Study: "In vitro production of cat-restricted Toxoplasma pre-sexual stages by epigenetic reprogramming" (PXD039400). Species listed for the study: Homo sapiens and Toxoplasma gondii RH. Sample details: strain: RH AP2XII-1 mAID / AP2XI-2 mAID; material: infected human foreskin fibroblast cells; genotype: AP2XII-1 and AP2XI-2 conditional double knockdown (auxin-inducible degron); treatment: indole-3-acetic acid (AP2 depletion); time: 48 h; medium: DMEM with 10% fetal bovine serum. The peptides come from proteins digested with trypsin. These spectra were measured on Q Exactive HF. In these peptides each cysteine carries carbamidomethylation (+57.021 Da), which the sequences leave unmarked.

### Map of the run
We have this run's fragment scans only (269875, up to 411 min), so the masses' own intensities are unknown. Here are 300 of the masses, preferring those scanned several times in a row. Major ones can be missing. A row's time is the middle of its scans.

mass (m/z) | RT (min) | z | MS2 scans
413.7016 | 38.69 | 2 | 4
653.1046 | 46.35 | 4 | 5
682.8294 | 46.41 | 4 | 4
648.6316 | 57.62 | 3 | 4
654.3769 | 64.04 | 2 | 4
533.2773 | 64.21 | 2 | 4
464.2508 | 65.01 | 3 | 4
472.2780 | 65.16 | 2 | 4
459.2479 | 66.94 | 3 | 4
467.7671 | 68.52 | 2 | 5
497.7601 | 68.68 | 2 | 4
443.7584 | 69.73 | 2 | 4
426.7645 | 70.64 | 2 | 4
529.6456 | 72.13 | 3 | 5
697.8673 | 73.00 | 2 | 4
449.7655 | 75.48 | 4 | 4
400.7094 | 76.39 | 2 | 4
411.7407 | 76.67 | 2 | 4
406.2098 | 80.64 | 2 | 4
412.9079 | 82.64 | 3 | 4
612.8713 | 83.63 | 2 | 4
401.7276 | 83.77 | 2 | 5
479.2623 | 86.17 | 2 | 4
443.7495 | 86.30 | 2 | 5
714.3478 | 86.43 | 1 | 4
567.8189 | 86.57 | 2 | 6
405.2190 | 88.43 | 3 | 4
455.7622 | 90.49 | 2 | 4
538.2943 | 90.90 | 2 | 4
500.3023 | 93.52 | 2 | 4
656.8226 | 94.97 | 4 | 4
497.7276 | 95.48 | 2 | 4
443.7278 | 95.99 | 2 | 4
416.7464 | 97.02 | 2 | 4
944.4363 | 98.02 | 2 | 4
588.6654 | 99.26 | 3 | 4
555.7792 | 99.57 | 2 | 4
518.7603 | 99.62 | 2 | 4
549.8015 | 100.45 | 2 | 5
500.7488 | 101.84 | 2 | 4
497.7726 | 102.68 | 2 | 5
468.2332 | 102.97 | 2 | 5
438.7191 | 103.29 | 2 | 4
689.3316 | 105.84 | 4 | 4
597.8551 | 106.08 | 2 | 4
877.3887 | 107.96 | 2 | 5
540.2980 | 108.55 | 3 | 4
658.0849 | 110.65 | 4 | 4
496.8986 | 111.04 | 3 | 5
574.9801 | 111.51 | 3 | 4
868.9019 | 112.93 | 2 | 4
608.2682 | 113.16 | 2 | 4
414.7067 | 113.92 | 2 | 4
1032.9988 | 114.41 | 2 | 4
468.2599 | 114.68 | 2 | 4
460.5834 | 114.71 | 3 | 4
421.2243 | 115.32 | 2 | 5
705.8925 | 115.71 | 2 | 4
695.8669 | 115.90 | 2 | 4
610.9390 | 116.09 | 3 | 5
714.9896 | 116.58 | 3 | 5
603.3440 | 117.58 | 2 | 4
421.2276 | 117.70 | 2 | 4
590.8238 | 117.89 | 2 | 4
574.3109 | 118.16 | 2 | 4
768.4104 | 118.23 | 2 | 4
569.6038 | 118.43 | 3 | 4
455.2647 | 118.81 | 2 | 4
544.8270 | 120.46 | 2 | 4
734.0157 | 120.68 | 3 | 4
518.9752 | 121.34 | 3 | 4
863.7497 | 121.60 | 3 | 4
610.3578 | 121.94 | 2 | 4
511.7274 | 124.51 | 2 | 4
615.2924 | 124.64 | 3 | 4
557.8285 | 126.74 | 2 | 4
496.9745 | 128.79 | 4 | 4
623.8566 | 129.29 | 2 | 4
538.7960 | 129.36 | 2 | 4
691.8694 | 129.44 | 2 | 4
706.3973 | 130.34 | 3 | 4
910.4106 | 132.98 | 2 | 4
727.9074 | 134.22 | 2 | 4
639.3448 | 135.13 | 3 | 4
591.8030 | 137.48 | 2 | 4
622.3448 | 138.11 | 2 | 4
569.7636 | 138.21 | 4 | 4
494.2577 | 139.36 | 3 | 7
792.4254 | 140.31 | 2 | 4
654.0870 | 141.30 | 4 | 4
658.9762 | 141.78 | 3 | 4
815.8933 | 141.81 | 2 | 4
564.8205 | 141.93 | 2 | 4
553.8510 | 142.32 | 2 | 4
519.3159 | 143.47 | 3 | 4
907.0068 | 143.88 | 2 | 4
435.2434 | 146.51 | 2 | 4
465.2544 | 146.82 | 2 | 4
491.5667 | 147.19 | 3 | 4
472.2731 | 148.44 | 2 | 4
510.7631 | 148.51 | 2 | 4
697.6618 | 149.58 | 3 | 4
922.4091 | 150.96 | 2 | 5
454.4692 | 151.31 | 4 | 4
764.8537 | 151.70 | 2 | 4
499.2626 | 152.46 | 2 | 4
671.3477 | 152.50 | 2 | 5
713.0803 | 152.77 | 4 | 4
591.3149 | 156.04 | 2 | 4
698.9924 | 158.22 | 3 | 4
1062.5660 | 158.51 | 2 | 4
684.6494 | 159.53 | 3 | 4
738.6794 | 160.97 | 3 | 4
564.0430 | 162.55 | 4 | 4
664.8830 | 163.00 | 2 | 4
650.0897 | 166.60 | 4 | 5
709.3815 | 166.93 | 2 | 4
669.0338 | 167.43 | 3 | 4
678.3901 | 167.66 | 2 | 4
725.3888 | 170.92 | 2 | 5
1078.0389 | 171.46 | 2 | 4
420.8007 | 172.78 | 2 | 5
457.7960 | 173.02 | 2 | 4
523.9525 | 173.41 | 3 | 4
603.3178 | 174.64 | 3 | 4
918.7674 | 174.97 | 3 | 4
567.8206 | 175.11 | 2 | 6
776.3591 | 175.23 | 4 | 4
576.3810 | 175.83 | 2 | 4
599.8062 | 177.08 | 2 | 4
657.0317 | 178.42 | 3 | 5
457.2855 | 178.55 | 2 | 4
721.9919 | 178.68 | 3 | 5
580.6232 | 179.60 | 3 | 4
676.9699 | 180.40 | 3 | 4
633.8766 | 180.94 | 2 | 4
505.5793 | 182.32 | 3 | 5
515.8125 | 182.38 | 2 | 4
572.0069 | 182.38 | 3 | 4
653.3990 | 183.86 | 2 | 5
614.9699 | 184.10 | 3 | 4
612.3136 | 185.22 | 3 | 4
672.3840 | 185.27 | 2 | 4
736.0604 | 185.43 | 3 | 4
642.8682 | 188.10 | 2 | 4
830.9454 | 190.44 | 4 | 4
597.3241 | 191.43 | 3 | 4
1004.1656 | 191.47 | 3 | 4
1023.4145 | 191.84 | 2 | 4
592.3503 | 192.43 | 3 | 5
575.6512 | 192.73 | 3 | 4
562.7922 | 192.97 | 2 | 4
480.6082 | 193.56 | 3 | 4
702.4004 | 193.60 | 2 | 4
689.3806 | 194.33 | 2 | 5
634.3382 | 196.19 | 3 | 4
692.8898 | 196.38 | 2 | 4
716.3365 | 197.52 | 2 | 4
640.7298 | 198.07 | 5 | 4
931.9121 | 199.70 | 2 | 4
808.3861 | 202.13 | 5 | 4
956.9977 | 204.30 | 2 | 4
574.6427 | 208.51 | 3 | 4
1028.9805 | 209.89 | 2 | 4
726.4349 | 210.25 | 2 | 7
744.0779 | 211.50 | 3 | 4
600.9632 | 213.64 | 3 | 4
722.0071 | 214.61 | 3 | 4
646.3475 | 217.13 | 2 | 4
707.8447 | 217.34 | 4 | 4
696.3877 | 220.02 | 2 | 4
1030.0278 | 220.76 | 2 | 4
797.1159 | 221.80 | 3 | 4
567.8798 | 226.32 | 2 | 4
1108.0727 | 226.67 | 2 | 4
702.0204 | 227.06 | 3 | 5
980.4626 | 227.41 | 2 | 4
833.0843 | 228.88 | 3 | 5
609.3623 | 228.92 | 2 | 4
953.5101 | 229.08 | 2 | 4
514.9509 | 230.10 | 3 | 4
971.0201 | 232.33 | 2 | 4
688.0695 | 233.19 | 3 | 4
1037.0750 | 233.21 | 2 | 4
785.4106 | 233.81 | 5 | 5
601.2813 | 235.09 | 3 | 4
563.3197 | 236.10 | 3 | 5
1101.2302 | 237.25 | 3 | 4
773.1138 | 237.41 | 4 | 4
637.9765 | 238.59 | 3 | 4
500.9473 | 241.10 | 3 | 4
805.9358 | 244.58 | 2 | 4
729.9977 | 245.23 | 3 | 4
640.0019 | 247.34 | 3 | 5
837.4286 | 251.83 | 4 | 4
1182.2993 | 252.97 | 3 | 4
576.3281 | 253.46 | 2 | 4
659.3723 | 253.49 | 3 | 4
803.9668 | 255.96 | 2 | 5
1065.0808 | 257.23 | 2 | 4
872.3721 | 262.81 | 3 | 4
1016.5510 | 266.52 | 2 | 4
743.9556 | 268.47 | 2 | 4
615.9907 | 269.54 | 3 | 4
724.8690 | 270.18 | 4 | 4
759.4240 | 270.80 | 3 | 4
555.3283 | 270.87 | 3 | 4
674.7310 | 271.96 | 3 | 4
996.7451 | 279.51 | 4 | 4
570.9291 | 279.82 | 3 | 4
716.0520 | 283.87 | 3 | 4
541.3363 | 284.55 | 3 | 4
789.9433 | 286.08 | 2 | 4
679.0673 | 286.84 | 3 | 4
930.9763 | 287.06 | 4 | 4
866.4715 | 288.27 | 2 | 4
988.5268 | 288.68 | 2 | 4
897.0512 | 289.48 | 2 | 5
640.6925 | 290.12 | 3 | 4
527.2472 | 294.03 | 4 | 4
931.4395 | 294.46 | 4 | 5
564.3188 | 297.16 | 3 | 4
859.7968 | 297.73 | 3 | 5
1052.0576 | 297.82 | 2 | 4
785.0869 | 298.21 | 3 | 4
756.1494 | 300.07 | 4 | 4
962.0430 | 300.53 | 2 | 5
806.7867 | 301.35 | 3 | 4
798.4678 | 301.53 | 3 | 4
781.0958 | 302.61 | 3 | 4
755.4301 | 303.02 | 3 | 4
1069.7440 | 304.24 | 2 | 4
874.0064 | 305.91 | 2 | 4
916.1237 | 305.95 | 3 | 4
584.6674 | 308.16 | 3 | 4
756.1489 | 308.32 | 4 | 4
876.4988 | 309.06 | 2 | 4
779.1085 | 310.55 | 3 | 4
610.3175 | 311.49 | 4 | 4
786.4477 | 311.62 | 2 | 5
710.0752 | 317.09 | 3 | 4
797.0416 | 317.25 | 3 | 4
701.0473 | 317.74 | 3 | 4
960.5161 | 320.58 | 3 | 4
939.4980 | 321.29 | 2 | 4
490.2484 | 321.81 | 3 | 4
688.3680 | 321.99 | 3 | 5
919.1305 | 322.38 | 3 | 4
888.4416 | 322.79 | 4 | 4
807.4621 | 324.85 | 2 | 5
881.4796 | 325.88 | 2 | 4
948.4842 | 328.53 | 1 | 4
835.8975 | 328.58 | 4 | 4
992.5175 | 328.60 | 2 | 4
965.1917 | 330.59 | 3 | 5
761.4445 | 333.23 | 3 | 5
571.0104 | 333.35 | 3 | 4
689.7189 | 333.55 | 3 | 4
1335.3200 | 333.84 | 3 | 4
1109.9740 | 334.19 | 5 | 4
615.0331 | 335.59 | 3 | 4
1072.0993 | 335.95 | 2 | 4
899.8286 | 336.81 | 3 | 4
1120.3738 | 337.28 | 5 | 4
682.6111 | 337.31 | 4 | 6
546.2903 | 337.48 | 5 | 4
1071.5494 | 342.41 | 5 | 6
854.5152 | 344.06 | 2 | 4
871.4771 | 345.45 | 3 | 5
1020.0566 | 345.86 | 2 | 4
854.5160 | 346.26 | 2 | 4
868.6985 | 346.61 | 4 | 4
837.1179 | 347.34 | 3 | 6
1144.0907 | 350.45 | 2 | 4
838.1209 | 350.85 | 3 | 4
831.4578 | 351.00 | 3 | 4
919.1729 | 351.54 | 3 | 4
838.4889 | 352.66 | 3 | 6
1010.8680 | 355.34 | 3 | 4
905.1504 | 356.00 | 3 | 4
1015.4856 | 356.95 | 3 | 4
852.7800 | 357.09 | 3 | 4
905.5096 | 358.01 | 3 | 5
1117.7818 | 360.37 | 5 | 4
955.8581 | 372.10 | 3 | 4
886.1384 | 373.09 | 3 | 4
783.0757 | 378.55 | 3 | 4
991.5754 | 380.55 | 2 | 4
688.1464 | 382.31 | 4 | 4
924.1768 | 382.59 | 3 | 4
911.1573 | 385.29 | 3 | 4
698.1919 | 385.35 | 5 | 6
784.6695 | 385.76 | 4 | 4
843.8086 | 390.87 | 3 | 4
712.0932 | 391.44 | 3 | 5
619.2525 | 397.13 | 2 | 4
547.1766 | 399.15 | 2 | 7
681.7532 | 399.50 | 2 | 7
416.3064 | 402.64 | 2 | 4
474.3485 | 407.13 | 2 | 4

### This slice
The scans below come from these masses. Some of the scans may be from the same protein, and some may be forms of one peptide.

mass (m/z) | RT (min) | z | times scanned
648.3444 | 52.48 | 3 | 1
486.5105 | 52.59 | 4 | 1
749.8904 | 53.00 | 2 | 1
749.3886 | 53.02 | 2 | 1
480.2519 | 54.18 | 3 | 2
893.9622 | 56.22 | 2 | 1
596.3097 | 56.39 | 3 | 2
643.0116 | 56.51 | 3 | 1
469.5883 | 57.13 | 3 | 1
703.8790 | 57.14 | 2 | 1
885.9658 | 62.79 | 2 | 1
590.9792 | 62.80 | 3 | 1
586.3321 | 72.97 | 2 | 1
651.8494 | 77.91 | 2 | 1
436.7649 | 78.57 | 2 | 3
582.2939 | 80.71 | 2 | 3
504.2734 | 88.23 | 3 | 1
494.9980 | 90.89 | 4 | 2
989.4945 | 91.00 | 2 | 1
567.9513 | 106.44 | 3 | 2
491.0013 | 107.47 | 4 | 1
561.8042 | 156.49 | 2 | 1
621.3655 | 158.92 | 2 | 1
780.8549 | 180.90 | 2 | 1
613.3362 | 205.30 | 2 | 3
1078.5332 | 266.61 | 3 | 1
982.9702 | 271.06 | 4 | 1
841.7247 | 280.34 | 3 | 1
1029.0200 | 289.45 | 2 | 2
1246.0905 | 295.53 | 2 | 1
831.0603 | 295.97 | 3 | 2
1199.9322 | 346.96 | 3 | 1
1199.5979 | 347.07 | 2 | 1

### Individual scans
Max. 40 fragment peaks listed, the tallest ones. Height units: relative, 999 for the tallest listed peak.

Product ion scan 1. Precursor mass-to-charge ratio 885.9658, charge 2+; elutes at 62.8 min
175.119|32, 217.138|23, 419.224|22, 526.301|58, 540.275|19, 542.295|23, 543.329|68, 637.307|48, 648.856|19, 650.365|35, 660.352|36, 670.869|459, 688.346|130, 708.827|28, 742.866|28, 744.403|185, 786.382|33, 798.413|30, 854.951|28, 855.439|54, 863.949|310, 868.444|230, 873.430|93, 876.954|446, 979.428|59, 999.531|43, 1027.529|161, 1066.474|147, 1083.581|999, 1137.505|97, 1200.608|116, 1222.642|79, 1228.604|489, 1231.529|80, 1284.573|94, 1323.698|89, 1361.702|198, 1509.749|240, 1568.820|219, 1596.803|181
Fragment annotation: {"y1": 175.119, "y5": 543.329, "y7": 744.403, "y10": 1083.581, "y10^2+": 542.295, "y12^2+": 670.869, "b6": 688.346, "b9": 1027.529, "b11": 1228.604, "b15": 1596.803, "y5-17": 526.301, "y8-18": 855.439, "y12-17": 1323.698, "a2": 217.138, "a6": 660.352, "a9": 999.531, "a11": 1200.608, "a15": 1568.820, "precursor-18^2+": 876.954}
Candidates: {"MLGETRPLESNPGTLR": 0.90}

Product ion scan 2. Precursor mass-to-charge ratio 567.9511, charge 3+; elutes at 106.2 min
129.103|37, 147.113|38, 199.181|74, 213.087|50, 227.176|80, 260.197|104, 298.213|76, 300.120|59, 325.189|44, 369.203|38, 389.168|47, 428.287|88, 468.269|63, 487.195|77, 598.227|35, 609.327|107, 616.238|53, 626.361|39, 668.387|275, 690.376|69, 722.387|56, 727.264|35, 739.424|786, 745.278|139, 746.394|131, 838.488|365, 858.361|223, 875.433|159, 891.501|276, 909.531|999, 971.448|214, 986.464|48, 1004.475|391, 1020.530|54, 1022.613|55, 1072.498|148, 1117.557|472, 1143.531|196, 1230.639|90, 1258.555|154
Fragment annotation: {"y1": 147.113, "y2": 260.197, "y5": 609.327, "y6": 746.394, "y7": 875.433, "y8": 1004.475, "y9": 1117.557, "y10": 1230.639, "b3": 300.120, "y1-18": 129.103, "y8-18": 986.464, "internal HYAD": 487.195}
Candidates: {"SPDATLLEEHYADLK": 0.99}
Looks chimeric with: LLAVASLVHGR (2+), giving b2 227.176, b3 298.213, y3 369.203, y4 468.269, y6 668.387, y7 739.424, y8 838.488, y9 909.531, y10 1022.613

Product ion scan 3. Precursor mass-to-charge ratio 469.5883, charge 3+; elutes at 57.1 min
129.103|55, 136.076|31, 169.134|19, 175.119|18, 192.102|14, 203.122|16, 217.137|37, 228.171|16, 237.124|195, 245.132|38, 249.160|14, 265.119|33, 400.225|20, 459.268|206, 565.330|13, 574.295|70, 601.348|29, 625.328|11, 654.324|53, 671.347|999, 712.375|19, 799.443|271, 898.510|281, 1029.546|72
Fragment annotation: {"y1": 175.119, "y4": 459.268, "y5": 574.295, "y6": 671.347, "y7": 799.443, "y7^2+": 400.225, "y8": 898.510, "y9": 1029.546, "b2": 265.119, "y6-17": 654.324, "a2": 237.124, "internal IM-28": 217.137, "internal VK": 228.171, "internal IM": 245.132, "immonium Y": 136.076}
Candidates: {"TYIMVKPDGVQR": 0.99}

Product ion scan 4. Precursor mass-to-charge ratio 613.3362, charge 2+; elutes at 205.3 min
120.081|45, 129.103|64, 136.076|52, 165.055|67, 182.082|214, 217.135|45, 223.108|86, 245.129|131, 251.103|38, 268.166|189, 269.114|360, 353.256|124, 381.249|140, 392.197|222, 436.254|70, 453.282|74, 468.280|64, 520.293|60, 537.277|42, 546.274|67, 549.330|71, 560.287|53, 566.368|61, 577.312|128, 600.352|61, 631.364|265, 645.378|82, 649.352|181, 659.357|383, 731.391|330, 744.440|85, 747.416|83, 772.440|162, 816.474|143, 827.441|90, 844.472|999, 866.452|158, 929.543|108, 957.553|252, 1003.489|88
Fragment annotation: {"y1": 182.082, "y2": 269.114, "y6": 649.352, "b5": 577.312, "b7": 731.391, "b8": 844.472, "b9": 957.553, "y2-18": 251.103, "b5-17": 560.287, "b8-17": 827.441, "a8": 816.474, "internal PF-28": 217.135, "internal PF": 245.129, "internal PGL": 268.166, "internal PGLI": 381.249, "internal PFF": 392.197, "internal PGLIS": 468.280, "internal KPFF": 520.293, "internal PFFPG": 546.274, "internal PFFPGL": 659.357, "immonium F": 120.081, "immonium Y": 136.076}
Candidates: {"GKPFFPGLISY": 0.99}

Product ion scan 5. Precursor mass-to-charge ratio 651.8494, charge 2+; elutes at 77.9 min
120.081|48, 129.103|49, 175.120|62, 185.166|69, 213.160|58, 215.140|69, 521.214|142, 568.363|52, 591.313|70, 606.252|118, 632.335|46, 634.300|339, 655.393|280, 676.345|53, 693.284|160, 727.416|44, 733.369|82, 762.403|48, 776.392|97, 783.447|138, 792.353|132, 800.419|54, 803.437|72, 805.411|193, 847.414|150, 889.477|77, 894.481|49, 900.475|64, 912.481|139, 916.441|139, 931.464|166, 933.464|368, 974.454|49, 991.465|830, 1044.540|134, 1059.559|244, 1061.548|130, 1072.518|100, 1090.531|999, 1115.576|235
Fragment annotation: {"y1": 175.120, "y4": 521.214, "y5": 634.300, "y6": 733.369, "y7": 847.414, "y9": 991.465, "y10": 1090.531, "b2": 213.160, "y8-18": 916.441, "y10-18": 1072.518, "a2": 185.166}
Candidates: {"LVVGSNVLGECR": 0.99}

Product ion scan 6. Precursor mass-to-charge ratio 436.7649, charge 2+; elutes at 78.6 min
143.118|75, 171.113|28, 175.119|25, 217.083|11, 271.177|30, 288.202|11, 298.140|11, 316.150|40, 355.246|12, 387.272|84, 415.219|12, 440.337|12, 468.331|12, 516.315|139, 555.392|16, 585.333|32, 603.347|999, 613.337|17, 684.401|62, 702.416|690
Fragment annotation: {"y1": 175.119, "y2": 288.202, "y3": 387.272, "y4": 516.315, "y5": 603.347, "y6": 702.416, "b2": 171.113, "y2-17": 271.177, "y6-18": 684.401, "a2": 143.118, "internal SE": 217.083, "internal VSE-18": 298.140, "internal VSE": 316.150, "internal VSEV": 415.219}
Candidates: {"GLVSEVIR": 0.99}

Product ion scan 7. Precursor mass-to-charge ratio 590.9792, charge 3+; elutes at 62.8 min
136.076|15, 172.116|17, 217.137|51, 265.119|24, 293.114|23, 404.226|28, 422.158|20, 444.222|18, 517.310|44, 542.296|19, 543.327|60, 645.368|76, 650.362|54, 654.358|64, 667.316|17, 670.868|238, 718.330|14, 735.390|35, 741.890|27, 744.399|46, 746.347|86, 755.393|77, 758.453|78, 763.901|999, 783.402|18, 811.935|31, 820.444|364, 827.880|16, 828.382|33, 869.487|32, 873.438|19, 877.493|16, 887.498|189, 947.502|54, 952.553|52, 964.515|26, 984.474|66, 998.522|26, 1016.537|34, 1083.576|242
Same neutral mass as scan 1, in a different charge state and at about the same time. Shared peaks include scan 1's y5, y7, y10, y10^2+ and y12^2+.
Fragment annotation: {"y5": 543.327, "y7": 744.399, "y8": 873.438, "y10": 1083.576, "y10^2+": 542.296, "y12^2+": 670.868, "y13^2+": 735.390, "y14^2+": 763.901, "y15^2+": 820.444, "y14-17^2+": 755.393, "y15-17^2+": 811.935, "a2": 217.137, "internal GETR": 444.222}
Candidates: {"MLGETRPLESNPGTLR": 0.99}
Looks chimeric with: YEELQITAGR (2+), giving b2 293.114, y4 404.226, b3 422.158, y5 517.310, y6 645.368, y7 758.453, y8 887.498, y9 1016.537

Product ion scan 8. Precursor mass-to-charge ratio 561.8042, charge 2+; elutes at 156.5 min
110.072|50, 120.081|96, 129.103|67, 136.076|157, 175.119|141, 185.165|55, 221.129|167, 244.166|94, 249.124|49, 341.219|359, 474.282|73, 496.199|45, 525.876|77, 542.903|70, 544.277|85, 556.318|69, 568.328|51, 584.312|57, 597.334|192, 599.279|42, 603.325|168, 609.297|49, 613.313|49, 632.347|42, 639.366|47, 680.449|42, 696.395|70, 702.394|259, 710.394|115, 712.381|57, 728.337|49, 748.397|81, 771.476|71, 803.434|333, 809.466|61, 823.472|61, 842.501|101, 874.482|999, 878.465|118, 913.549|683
Fragment annotation: {"y1": 175.119, "y3": 474.282, "y4": 603.325, "y5": 702.394, "y6": 803.434, "y7": 874.482, "b2": 249.124, "a2": 221.129, "immonium F": 120.081}
Candidates: {"TFATVEWLR": 0.99}

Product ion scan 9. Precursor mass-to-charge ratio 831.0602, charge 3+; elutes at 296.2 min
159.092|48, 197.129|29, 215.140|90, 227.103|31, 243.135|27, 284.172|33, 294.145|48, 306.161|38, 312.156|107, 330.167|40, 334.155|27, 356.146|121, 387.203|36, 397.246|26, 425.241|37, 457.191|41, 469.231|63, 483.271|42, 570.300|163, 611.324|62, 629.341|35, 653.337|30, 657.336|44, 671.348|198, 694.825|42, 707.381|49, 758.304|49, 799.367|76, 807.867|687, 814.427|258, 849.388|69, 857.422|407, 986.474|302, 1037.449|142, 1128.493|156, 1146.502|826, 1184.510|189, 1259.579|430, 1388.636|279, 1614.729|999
Fragment annotation: {"y2": 284.172, "y4": 483.271, "y5": 570.300, "y6": 671.348, "y7": 857.422, "y8": 986.474, "y9": 1146.502, "y10": 1259.579, "y11": 1388.636, "y11^2+": 694.825, "y13": 1614.729, "y13^2+": 807.867, "b2": 243.135, "b3": 330.167, "b5": 629.341, "y6-18": 653.337, "y9-18": 1128.493, "y13-17^2+": 799.367, "y14-18^2+": 849.388, "b3-18": 312.156, "b4-18": 425.241, "b5-18": 611.324, "a2": 215.140, "internal PE": 227.103, "internal WF-28": 306.161, "internal WF": 334.155, "internal PEE": 356.146, "internal SLW": 387.203, "internal TPEE": 457.191, "internal PEEI": 469.231, "internal PEEICE": 758.304, "immonium W": 159.092}
Candidates: {"EISLWFTPEEICEWTSAQHK": 0.99}

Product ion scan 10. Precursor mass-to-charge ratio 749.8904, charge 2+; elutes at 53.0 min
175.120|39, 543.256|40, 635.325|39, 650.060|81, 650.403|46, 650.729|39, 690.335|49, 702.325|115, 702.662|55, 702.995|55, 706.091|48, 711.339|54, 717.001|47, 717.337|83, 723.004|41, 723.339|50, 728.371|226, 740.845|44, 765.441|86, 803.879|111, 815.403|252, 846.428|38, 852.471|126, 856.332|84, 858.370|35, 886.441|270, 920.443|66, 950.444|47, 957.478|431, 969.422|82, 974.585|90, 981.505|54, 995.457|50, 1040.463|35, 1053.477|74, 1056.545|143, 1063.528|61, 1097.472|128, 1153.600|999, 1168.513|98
Fragment annotation: {"y1": 175.120, "y6": 728.371, "y7": 815.403, "y8": 886.441, "y9": 957.478, "y10": 1056.545, "y11": 1153.600, "y4-17": 543.256, "y6-17": 711.339}
Candidates: {"GSSLPVAASPAQEQR isolated at M+1": 0.99}

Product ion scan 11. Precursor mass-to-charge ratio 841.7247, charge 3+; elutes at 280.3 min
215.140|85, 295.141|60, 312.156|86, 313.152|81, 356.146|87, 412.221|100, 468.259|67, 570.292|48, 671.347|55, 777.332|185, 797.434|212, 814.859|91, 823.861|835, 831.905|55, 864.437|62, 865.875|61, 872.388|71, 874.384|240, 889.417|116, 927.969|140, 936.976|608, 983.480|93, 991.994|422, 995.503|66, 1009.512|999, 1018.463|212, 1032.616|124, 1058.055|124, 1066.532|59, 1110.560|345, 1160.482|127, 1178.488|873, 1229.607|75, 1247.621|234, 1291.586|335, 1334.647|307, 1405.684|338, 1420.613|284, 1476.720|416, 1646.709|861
Fragment annotation: {"y5": 570.292, "y6": 671.347, "y7": 889.417, "y8": 1018.463, "y9": 1178.488, "y10": 1291.586, "y11": 1420.613, "y13": 1646.709, "y13^2+": 823.861, "y14^2+": 874.384, "y7-17": 872.388, "y9-18": 1160.482, "y13-18^2+": 814.859, "y14-17^2+": 865.875, "b3-18": 312.156, "a2": 215.140, "internal PEE": 356.146}
Candidates: {"EISLWFTPEEICEW[Dioxidation]TSAQHK": 0.40}

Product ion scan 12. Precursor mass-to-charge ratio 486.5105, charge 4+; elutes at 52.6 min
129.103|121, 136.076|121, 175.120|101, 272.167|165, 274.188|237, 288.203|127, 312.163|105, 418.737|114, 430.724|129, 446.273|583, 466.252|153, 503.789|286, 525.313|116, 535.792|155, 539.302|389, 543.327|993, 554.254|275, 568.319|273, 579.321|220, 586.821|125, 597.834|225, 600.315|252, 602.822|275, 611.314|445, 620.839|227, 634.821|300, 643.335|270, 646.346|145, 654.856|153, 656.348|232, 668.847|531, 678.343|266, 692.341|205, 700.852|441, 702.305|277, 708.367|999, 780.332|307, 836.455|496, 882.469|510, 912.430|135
Fragment annotation: {"y1": 175.120, "y2": 288.203, "y4": 446.273, "y5": 543.327, "y5^2+": 272.167, "b7^2+": 430.724, "b9^2+": 535.792, "b10^2+": 600.315, "b12^2+": 700.852, "y5-18": 525.313, "b11-18^2+": 634.821, "b12-17^2+": 692.341}
Candidates: {"RM[Oxidation]LGETRPLESNPGTLR": 0.90}

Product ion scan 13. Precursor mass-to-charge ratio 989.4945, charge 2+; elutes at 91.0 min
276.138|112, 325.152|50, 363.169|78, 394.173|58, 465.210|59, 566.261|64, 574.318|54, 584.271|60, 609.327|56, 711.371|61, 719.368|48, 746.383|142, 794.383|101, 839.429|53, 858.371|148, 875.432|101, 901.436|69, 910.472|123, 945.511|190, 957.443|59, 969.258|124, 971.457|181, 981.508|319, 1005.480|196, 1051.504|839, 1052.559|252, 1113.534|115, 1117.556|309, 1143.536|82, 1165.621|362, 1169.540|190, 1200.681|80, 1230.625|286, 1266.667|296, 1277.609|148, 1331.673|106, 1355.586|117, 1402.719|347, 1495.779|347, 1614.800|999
Fragment annotation: {"y5": 609.327, "y6": 746.383, "y7": 875.432, "y9": 1117.556, "y10": 1230.625, "y11": 1331.673, "y12": 1402.719, "y14": 1614.800, "b2": 276.138, "b3": 363.169}
Candidates: {"M[Oxidation]KSPDATLLEEHYADLK isolated at M+1": 0.99}

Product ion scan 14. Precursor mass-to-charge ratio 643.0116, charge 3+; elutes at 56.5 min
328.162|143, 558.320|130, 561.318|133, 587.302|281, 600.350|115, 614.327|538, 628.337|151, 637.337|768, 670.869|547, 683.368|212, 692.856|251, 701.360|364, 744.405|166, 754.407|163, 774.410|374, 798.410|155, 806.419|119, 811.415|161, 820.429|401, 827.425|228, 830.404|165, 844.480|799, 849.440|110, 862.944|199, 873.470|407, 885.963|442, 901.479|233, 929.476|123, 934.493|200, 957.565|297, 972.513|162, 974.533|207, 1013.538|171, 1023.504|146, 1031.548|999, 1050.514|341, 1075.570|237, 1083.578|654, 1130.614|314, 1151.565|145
Against scan 1, this peptide measures about 156.10 Da heavier. The peaks in common include that scan's y7, y10 and y12^2+.
Fragment annotation: {"y7": 744.405, "y10": 1083.578, "y12^2+": 670.869, "y16^2+": 885.963, "b5": 587.302, "b12^2+": 692.856, "b15^2+": 820.429, "b7-17": 827.425, "b15-18^2+": 811.415, "precursor-17^3+": 637.337}
Candidates: {"RMLGETRPLESNPGTLR": 0.90}
Looks chimeric with: GPVGTVSEAQLAR (2+), giving y7 774.410, y9 974.533, y10 1031.548, y11 1130.614

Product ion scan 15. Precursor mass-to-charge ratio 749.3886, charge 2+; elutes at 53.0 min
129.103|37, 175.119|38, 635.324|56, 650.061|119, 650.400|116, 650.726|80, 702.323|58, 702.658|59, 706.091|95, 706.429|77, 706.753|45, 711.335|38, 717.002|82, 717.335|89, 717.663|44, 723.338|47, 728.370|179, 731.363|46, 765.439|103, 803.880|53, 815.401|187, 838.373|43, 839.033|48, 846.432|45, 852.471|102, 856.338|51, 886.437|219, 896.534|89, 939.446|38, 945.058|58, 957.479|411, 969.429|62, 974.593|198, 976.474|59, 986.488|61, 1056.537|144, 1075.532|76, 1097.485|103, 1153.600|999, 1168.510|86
Fragment annotation: {"y1": 175.119, "y6": 728.370, "y7": 815.401, "y8": 886.437, "y9": 957.479, "y10": 1056.537, "y11": 1153.600, "y6-17": 711.335}
Candidates: {"GSSLPVAASPAQEQR": 0.99}

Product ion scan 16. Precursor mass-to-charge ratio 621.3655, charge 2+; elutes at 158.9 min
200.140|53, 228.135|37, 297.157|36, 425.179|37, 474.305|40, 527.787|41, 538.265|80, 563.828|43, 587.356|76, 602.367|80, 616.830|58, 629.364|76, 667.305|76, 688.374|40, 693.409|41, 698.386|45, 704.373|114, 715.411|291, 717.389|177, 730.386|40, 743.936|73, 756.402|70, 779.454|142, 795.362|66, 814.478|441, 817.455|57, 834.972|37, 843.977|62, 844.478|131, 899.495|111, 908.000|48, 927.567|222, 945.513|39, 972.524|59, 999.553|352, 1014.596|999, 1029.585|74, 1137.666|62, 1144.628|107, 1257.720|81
Fragment annotation: {"y5": 587.356, "y6": 715.411, "y7": 814.478, "y8": 927.567, "y9": 1014.596, "b2": 228.135, "y6-17": 698.386, "b3-18": 297.157, "a2": 200.140}
Candidates: {"NLSLVQADILR": 0.99}

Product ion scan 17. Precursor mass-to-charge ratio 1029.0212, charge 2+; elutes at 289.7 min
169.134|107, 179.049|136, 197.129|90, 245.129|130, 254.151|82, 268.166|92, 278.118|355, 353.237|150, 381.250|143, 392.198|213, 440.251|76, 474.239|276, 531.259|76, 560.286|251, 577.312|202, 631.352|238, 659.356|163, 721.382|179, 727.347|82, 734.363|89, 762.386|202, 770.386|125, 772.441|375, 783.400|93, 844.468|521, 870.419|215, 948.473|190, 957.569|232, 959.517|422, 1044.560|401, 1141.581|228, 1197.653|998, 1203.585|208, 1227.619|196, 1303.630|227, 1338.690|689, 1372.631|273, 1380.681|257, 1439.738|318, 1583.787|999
Relative to scan 4, this peptide measures about 831.37 Da heavier. Shared peaks include scan 4's b5, b8 and b9.
Fragment annotation: {"y1": 179.049, "y2": 278.118, "y4": 474.239, "y5": 531.259, "b5": 577.312, "b8": 844.468, "b9": 957.569, "b12": 1338.690, "b13": 1439.738, "b15": 1583.787, "b5-17": 560.286, "b15-18^2+": 783.400, "internal PV-28": 169.134, "internal PV": 197.129, "internal PF": 245.129, "internal GPV": 254.151, "internal PGL": 268.166, "internal PGLI": 381.250, "internal PFF": 392.198, "internal PFFPGL": 659.356}
Candidates: {"GKPFFPGLISYMTSGPVVC": 0.99}

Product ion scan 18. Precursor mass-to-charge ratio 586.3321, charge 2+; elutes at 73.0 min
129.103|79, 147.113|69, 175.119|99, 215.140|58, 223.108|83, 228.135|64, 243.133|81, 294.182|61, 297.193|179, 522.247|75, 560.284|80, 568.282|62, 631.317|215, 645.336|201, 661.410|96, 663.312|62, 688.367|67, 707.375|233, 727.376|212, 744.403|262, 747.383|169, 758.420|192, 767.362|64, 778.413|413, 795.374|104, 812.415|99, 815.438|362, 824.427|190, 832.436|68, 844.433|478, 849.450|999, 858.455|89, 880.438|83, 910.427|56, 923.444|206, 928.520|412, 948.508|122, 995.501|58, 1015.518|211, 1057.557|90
Fragment annotation: {"y1": 175.119, "y4": 560.284, "y5": 631.317, "y6": 744.403, "y7": 815.438, "y8": 928.520, "y9": 1057.557, "b2": 243.133, "y6-17": 727.376, "a2": 215.140}
Candidates: {"IELALAEQQR isolated at M+1": 0.99}

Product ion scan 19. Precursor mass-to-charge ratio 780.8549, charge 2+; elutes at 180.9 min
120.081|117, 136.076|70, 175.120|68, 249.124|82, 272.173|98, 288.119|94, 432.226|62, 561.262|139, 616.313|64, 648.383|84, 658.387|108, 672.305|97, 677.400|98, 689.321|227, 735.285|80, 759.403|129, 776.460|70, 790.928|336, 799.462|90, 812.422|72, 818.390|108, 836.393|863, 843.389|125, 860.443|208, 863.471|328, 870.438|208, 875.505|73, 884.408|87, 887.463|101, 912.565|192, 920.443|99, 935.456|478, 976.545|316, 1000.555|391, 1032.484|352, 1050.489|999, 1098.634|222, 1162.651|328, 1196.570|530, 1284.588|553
Fragment annotation: {"y1": 175.120, "y3": 432.226, "y4": 561.262, "y5": 689.321, "y6": 836.393, "y7": 935.456, "y8": 1050.489, "y10": 1284.588, "y5-17": 672.305, "y6-18": 818.390, "y8-18": 1032.484, "a2": 249.124, "immonium F": 120.081}
Candidates: {"EFSFDVFQEEQR": 0.99}

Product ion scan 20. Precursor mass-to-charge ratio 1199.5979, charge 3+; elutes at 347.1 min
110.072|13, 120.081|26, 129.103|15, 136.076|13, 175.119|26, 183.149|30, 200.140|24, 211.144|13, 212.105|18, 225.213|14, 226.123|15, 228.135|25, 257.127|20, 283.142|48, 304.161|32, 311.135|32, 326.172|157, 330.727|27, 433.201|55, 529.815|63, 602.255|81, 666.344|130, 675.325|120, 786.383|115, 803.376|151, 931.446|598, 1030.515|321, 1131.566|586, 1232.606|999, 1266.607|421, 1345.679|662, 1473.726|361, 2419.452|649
Fragment annotation: {"y1": 175.119, "y2": 304.161, "y3": 433.201, "y5": 675.325, "y6": 803.376, "y7": 931.446, "y8": 1030.515, "y9": 1131.566, "y10": 1232.606, "y11": 1345.679, "y12": 1473.726, "b2": 228.135, "a2": 200.140, "immonium H": 110.072, "immonium F": 120.081}
Candidates: {"NLFSQIEELHSALANAQEQQLTTVQQLEEER": 0.90}

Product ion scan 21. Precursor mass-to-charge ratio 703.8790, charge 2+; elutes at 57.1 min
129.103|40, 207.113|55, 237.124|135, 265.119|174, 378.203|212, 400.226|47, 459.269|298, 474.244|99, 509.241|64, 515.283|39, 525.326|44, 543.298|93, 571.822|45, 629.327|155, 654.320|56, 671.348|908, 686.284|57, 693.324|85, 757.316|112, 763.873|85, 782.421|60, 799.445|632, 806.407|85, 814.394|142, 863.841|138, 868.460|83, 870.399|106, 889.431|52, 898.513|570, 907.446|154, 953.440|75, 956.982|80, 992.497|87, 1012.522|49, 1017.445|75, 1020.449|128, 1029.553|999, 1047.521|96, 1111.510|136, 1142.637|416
The same neutral mass as scan 3, in a different charge state and at about the same time. Shared peaks include scan 3's b2, y4, y6, y7, y7^2+, y8 and y9.
Fragment annotation: {"y4": 459.269, "y6": 671.348, "y7": 799.445, "y7^2+": 400.226, "y8": 898.513, "y9": 1029.553, "y9^2+": 515.283, "y10": 1142.637, "y10^2+": 571.822, "b2": 265.119, "b3": 378.203, "b4": 509.241, "y6-17": 654.320, "y7-17": 782.421, "y9-17": 1012.522, "a2": 237.124}
Candidates: {"TYIMVKPDGVQR": 0.99}

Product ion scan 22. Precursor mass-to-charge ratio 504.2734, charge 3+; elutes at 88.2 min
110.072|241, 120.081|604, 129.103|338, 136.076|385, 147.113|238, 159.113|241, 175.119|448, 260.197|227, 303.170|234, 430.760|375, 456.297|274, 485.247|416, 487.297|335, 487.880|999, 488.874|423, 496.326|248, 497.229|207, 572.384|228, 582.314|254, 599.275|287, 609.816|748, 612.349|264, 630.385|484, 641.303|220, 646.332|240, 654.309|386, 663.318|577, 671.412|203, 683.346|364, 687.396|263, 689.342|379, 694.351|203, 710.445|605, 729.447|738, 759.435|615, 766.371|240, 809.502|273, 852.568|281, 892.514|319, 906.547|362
Fragment annotation: {"y1": 147.113, "y5": 612.349, "y10^2+": 582.314, "b4": 485.247, "y1-18": 129.103, "immonium H": 110.072, "immonium F": 120.081}
Candidates: {"FSLHVESVHINTK": 0.90}

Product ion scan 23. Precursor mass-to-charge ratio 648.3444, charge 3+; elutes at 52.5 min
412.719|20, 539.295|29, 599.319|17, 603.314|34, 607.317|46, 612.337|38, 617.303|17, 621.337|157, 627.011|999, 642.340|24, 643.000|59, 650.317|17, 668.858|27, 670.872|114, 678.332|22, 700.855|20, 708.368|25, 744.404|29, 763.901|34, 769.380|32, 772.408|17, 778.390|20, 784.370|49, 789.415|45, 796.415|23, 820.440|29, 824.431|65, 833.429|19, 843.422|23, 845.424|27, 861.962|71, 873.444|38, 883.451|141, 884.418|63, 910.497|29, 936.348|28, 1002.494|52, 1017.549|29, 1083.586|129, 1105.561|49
Relative to scan 14, this peptide measures about 16.00 Da heavier. The peaks in common include scan 14's y7, y10 and y12^2+. Shifted by that mass, divided by the ion's charge: that scan's b12^2+ to 700.855.
Fragment annotation: {"y7": 744.404, "y8": 873.444, "y10": 1083.586, "y12^2+": 670.872, "y14^2+": 763.901, "y15^2+": 820.440, "b12^2+": 700.855, "b5-64": 539.295, "b7-17": 843.422, "b14-17^2+": 769.380, "precursor-64^3+": 627.011, "precursor-18^3+": 642.340}
Candidates: {"RM[Oxidation]LGETRPLESNPGTLR": 0.90}

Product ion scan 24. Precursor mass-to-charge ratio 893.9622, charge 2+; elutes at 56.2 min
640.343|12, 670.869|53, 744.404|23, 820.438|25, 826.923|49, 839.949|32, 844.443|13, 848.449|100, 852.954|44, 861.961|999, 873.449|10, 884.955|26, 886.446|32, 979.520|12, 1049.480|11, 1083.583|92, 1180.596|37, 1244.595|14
Compared with scan 1, this peptide measures about 15.99 Da heavier. Recurring here: scan 1's y7, y10 and y12^2+. Moved by the same mass: that scan's b11 to 1244.595.
Fragment annotation: {"y7": 744.404, "y8": 873.449, "y10": 1083.583, "y12^2+": 670.869, "y15^2+": 820.438, "b11": 1244.595, "y6-17": 640.343, "b9-64": 979.520, "b11-64": 1180.596, "precursor-64^2+": 861.961, "precursor-18^2+": 884.955}
Candidates: {"M[Oxidation]LGETRPLESNPGTLR": 0.90}

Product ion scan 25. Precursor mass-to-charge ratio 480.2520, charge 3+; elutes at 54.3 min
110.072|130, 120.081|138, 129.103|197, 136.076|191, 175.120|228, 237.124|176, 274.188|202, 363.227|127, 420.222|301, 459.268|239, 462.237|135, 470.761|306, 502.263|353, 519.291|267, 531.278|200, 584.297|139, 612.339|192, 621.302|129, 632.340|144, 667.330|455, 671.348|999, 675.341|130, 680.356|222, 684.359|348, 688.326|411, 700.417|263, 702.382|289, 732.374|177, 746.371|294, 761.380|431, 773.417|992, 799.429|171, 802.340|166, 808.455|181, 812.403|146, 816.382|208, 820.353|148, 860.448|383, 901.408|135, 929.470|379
Fragment annotation: {"y1": 175.120, "y4": 459.268, "y6": 671.348, "y9^2+": 531.278, "a2": 237.124, "immonium Y": 136.076}
Candidates: {"TYIM[Dioxidation]VKPDGVQR": 0.40}

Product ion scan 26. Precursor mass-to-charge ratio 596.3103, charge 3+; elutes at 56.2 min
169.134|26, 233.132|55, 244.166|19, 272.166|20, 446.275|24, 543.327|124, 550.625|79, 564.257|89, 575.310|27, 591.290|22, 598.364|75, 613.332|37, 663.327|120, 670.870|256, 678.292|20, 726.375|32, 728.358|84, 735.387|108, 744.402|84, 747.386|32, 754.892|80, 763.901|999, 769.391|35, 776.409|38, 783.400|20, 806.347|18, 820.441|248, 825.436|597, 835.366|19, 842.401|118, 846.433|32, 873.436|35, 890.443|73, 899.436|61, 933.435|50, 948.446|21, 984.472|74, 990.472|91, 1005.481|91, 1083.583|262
The same neutral mass as scan 24, in a different charge state and at about the same time. Shared peaks include that scan's y7, y8, y10, y12^2+ and y15^2+.
Fragment annotation: {"y4": 446.275, "y5": 543.327, "y5^2+": 272.166, "y7": 744.402, "y8": 873.436, "y10": 1083.583, "y12^2+": 670.870, "y13^2+": 735.387, "y14^2+": 763.901, "y15^2+": 820.441, "y14-18^2+": 754.892, "a2": 233.132}
Candidates: {"M[Oxidation]LGETRPLESNPGTLR": 0.99}
Looks chimeric with: SPDNLVSGMNR (2+), giving y5 564.257, y6 663.327, y7 776.409, y9 1005.481

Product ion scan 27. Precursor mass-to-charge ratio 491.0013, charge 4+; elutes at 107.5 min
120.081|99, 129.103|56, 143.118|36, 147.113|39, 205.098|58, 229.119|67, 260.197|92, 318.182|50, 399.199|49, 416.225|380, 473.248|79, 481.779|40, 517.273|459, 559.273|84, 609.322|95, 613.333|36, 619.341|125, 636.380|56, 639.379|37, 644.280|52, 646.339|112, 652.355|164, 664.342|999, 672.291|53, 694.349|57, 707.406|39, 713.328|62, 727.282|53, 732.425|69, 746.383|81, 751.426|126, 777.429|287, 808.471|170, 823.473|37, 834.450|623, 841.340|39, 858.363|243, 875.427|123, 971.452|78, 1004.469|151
Against scan 2, the neutral mass is about 259.14 Da heavier. Recurring here: scan 2's y1, y2, y5, y6, y7 and y8.
Fragment annotation: {"y1": 147.113, "y2": 260.197, "y5": 609.322, "y6": 746.383, "y7": 875.427, "y8": 1004.469, "y9^2+": 559.273, "y1-18": 129.103, "b7-18": 713.328}
Candidates: {"MKSPDATLLEEHYADLK": 0.90}
Looks chimeric with: FGLFTPGSR (2+), giving b2 205.098, b3 318.182, y4 416.225, y5 517.273, y6 664.342, y7 777.429, y8 834.450

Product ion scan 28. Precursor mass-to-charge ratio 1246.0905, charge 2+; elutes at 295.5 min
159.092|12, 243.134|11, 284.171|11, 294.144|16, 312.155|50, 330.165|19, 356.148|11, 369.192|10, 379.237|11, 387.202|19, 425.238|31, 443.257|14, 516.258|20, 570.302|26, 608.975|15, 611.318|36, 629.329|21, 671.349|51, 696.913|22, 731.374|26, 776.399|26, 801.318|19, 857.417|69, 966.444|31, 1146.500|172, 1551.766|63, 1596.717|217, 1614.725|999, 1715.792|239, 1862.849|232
The same neutral mass as scan 9, at another charge. The peaks in common include that scan's b3, b5, y2, y5, y6, y7, y9 and y13.
Fragment annotation: {"y2": 284.171, "y5": 570.302, "y6": 671.349, "y7": 857.417, "y9": 1146.500, "y13": 1614.725, "y14": 1715.792, "y15": 1862.849, "b2": 243.134, "b3": 330.165, "b4": 443.257, "b5": 629.329, "b6": 776.399, "y13-18": 1596.717, "b3-18": 312.155, "b4-18": 425.238, "b5-18": 611.318, "internal PEE": 356.148, "internal SLW-18": 369.192, "internal SLW": 387.202, "immonium W": 159.092}
Candidates: {"EISLWFTPEEICEWTSAQHK": 0.99}

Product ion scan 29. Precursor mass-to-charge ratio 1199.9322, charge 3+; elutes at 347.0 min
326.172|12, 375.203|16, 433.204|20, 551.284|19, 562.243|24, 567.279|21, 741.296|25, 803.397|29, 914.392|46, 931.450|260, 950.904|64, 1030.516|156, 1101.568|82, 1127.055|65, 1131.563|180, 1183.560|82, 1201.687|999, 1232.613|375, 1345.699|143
Fragment annotation: {"y3": 433.204, "y4": 562.243, "y6": 803.397, "y7": 931.450, "y8": 1030.516, "y9": 1131.563, "y10": 1232.613, "y11": 1345.699, "b3": 375.203, "b20^2+": 1127.055}
Candidates: {"NLFSQIEELHSALAN[Deamidated]AQEQQLTTVQQLEEER": 0.40, "NLFSQIEELHSALANAQEQQLTTVQQLEEER isolated at M+1": 0.10, "NLFSQIEELHSALANAQ[Deamidated]EQQLTTVQQLEEER": 0.10, "NLFSQ[Deamidated]IEELHSALANAQEQQLTTVQQLEEER": 0.10}
The 1 Da shift has two readings: isotope or deamidation.

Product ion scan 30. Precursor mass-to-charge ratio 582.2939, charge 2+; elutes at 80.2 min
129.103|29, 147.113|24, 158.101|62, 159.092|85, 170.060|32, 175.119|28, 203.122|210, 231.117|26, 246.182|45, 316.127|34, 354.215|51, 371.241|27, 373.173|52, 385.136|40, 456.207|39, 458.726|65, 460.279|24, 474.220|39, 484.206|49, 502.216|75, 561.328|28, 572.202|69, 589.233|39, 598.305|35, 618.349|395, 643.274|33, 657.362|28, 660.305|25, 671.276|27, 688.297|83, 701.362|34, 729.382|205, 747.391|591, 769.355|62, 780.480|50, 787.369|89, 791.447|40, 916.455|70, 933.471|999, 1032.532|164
Fragment annotation: {"y1": 147.113, "y2": 246.182, "y4": 460.279, "y5": 561.328, "y6": 618.349, "y7": 747.391, "y8": 933.471, "y9": 1032.532, "b2": 231.117, "y1-18": 129.103, "y7-18": 729.382, "y8-17^2+": 458.726, "a2": 203.122, "internal GTDV": 373.173, "immonium W": 159.092}
Candidates: {"MVWEGTDVVK": 0.99}

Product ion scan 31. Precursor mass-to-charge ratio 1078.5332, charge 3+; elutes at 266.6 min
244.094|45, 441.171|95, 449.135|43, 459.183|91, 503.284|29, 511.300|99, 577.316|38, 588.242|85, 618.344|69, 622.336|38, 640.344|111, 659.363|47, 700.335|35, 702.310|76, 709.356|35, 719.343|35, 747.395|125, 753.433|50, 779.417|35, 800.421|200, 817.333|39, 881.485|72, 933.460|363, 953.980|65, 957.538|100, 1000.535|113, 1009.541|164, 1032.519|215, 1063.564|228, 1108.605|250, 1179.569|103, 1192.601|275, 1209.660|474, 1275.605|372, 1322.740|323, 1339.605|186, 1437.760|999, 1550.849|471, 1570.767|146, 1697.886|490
Compared with scan 30, the neutral mass is about 2070.00 Da heavier. The peaks in common include scan 30's y6, y7, y8 and y9.
Fragment annotation: {"y6": 618.344, "y7": 747.395, "y8": 933.460, "y9": 1032.519, "y10": 1179.569, "y11": 1339.605, "b5": 577.316, "b9": 957.538, "y11-64": 1275.605}
Candidates: {"GKPFFPGLISYM[Oxidation]TSGPVVCM[Oxidation]VWEGTDVVK": 0.90}
Looks chimeric with: NENTFLDLTVQQIEHLNK (2+), giving b2 244.094, b4 459.183, y4 511.300, y5 640.344, y7 881.485, y8 1009.541, y9 1108.605, y10 1209.660, y11 1322.740, y12 1437.760, y13 1550.849

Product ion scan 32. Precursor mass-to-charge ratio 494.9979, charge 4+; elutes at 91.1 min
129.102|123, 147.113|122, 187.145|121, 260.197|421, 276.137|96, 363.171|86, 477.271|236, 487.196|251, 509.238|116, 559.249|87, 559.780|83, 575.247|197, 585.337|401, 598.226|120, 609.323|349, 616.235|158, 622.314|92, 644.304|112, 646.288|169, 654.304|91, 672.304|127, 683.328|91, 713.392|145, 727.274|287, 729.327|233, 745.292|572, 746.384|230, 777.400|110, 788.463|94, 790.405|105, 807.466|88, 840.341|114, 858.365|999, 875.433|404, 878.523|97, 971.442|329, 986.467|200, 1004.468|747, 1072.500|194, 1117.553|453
Against scan 27, the neutral mass is about 15.99 Da heavier. Recurring here: scan 27's y1, y2, y5, y6, y7 and y8.
Fragment annotation: {"y1": 147.113, "y2": 260.197, "y5": 609.323, "y6": 746.384, "y7": 875.433, "y8": 1004.468, "y9": 1117.553, "b2": 276.137, "b3": 363.171, "b5": 575.247, "b6": 646.288, "y1-18": 129.102, "y8-18": 986.467, "b7-18": 729.327, "internal HYAD": 487.196, "internal LEEH": 509.238}
Candidates: {"M[Oxidation]KSPDATLLEEHYADLK": 0.99}

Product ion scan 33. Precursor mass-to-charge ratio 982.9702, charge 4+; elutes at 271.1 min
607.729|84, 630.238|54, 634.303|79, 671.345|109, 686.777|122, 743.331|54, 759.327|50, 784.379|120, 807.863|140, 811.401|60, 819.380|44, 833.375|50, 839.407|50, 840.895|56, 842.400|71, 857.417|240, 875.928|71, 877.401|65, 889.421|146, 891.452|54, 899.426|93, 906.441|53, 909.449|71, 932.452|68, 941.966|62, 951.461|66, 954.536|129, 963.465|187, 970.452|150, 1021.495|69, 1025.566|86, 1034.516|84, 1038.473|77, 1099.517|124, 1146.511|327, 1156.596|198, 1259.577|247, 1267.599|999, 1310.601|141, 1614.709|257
Compared with scan 28, this peptide measures about 1437.69 Da heavier. The peaks in common include scan 28's y6, y7, y9 and y13.
Fragment annotation: {"y6": 671.345, "y7": 857.417, "y9": 1146.511, "y10": 1259.577, "y12^2+": 759.327, "y13": 1614.709, "y13^2+": 807.863, "b9": 909.449, "b10": 1038.473, "b13": 1310.601, "b15^2+": 784.379, "y7-18": 839.407, "b17-17^2+": 875.928, "b18-17^2+": 932.452}
Candidates: {"NIVHGSDSVESANKEISLWFTPEEICEWTSAQHK": 0.90}

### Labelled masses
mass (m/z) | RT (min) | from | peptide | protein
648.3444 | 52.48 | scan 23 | RM[Oxidation]LGETRPLESNPGTLR | Nucleoside diphosphate kinase (B9Q287)
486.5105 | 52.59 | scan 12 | RM[Oxidation]LGETRPLESNPGTLR | Nucleoside diphosphate kinase (B9Q287)
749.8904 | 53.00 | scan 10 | GSSLPVAASPAQEQR isolated at M+1 | Pseudouridylate synthase 1, putative (A0A0F7V974)
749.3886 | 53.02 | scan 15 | GSSLPVAASPAQEQR | Pseudouridylate synthase 1, putative (A0A0F7V974)
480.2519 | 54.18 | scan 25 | TYIM[Dioxidation]VKPDGVQR (only a guess) | Nucleoside diphosphate kinase (B9Q287), if the peptide is right
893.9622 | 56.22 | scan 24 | M[Oxidation]LGETRPLESNPGTLR | Nucleoside diphosphate kinase (B9Q287)
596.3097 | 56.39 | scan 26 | M[Oxidation]LGETRPLESNPGTLR | Nucleoside diphosphate kinase (B9Q287)
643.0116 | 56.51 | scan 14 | RMLGETRPLESNPGTLR | Nucleoside diphosphate kinase (B9Q287)
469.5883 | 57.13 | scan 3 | TYIMVKPDGVQR | Nucleoside diphosphate kinase (B9Q287)
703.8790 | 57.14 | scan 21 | TYIMVKPDGVQR | Nucleoside diphosphate kinase (B9Q287)
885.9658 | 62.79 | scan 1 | MLGETRPLESNPGTLR | Nucleoside diphosphate kinase (B9Q287)
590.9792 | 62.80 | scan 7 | MLGETRPLESNPGTLR | Nucleoside diphosphate kinase (B9Q287)
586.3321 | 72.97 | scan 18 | IELALAEQQR isolated at M+1 | Pseudouridylate synthase 1, putative (A0A0F7V974)
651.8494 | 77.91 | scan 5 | LVVGSNVLGECR | Pseudouridylate synthase 1, putative (A0A0F7V974)
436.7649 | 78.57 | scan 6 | GLVSEVIR | Nucleoside diphosphate kinase (B9Q287)
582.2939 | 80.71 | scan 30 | MVWEGTDVVK | Nucleoside diphosphate kinase (B9Q287)
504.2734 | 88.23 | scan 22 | FSLHVESVHINTK | Pseudouridylate synthase 1, putative (A0A0F7V974)
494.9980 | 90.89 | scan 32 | M[Oxidation]KSPDATLLEEHYADLK | Nucleoside diphosphate kinase (B9Q287)
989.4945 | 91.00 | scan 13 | M[Oxidation]KSPDATLLEEHYADLK isolated at M+1 | Nucleoside diphosphate kinase (B9Q287)
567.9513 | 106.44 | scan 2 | SPDATLLEEHYADLK | Nucleoside diphosphate kinase (B9Q287)
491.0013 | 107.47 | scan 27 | MKSPDATLLEEHYADLK | Nucleoside diphosphate kinase (B9Q287)
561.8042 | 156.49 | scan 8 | TFATVEWLR | Pseudouridylate synthase 1, putative (A0A0F7V974)
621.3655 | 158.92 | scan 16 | NLSLVQADILR | ATP synthase mitochondrial F1 complex assembly factor 1 (A0A0F7UUT0)
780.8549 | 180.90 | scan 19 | EFSFDVFQEEQR | ATP synthase mitochondrial F1 complex assembly factor 1 (A0A0F7UUT0)
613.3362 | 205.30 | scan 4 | GKPFFPGLISY | Nucleoside diphosphate kinase (B9Q287)
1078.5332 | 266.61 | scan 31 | GKPFFPGLISYM[Oxidation]TSGPVVCM[Oxidation]VWEGTDVVK | Nucleoside diphosphate kinase (B9Q287)
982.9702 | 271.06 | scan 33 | NIVHGSDSVESANKEISLWFTPEEICEWTSAQHK | Nucleoside diphosphate kinase (B9Q287)
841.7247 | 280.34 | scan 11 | EISLWFTPEEICEW[Dioxidation]TSAQHK (only a guess) | Nucleoside diphosphate kinase (B9Q287), if the peptide is right
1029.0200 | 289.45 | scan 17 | GKPFFPGLISYMTSGPVVC | Nucleoside diphosphate kinase (B9Q287)
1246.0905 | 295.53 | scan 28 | EISLWFTPEEICEWTSAQHK | Nucleoside diphosphate kinase (B9Q287)
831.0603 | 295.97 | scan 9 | EISLWFTPEEICEWTSAQHK | Nucleoside diphosphate kinase (B9Q287)
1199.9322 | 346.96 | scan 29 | NLFSQIEELHSALAN[Deamidated]AQEQQLTTVQQLEEER (only a guess) | Pseudouridylate synthase 1, putative (A0A0F7V974), if the peptide is right
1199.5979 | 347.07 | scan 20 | NLFSQIEELHSALANAQEQQLTTVQQLEEER | Pseudouridylate synthase 1, putative (A0A0F7V974)

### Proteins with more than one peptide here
- Scans 1, 2, 3, 4, 6, 7, 9, 12, 13, 14, 17, 21, 23, 24, 26, 27, 28, 30, 31, 32 and 33: 12 peptides of Nucleoside diphosphate kinase (BN1205_050530, B9Q287, Toxoplasma gondii). These scans cover residues 9-28, 42-87, 91-107 and 117-150 of its 155 residues. Scans 11 and 25 may belong here too.
- Scans 5, 8, 10, 15, 18, 20 and 22: 6 peptides of Pseudouridylate synthase 1, putative (BN1205_064980, A0A0F7V974, Toxoplasma gondii). These scans cover residues 20-32, 36-44, 203-214, 460-474, 563-593 and 906-915 of its 1235 residues. Scan 29 may belong here too.
- Scans 16 and 19: 2 peptides of ATP synthase mitochondrial F1 complex assembly factor 1 (BN1205_035150, A0A0F7UUT0, Toxoplasma gondii). These scans cover residues 242-252 and 290-301 of its 319 residues.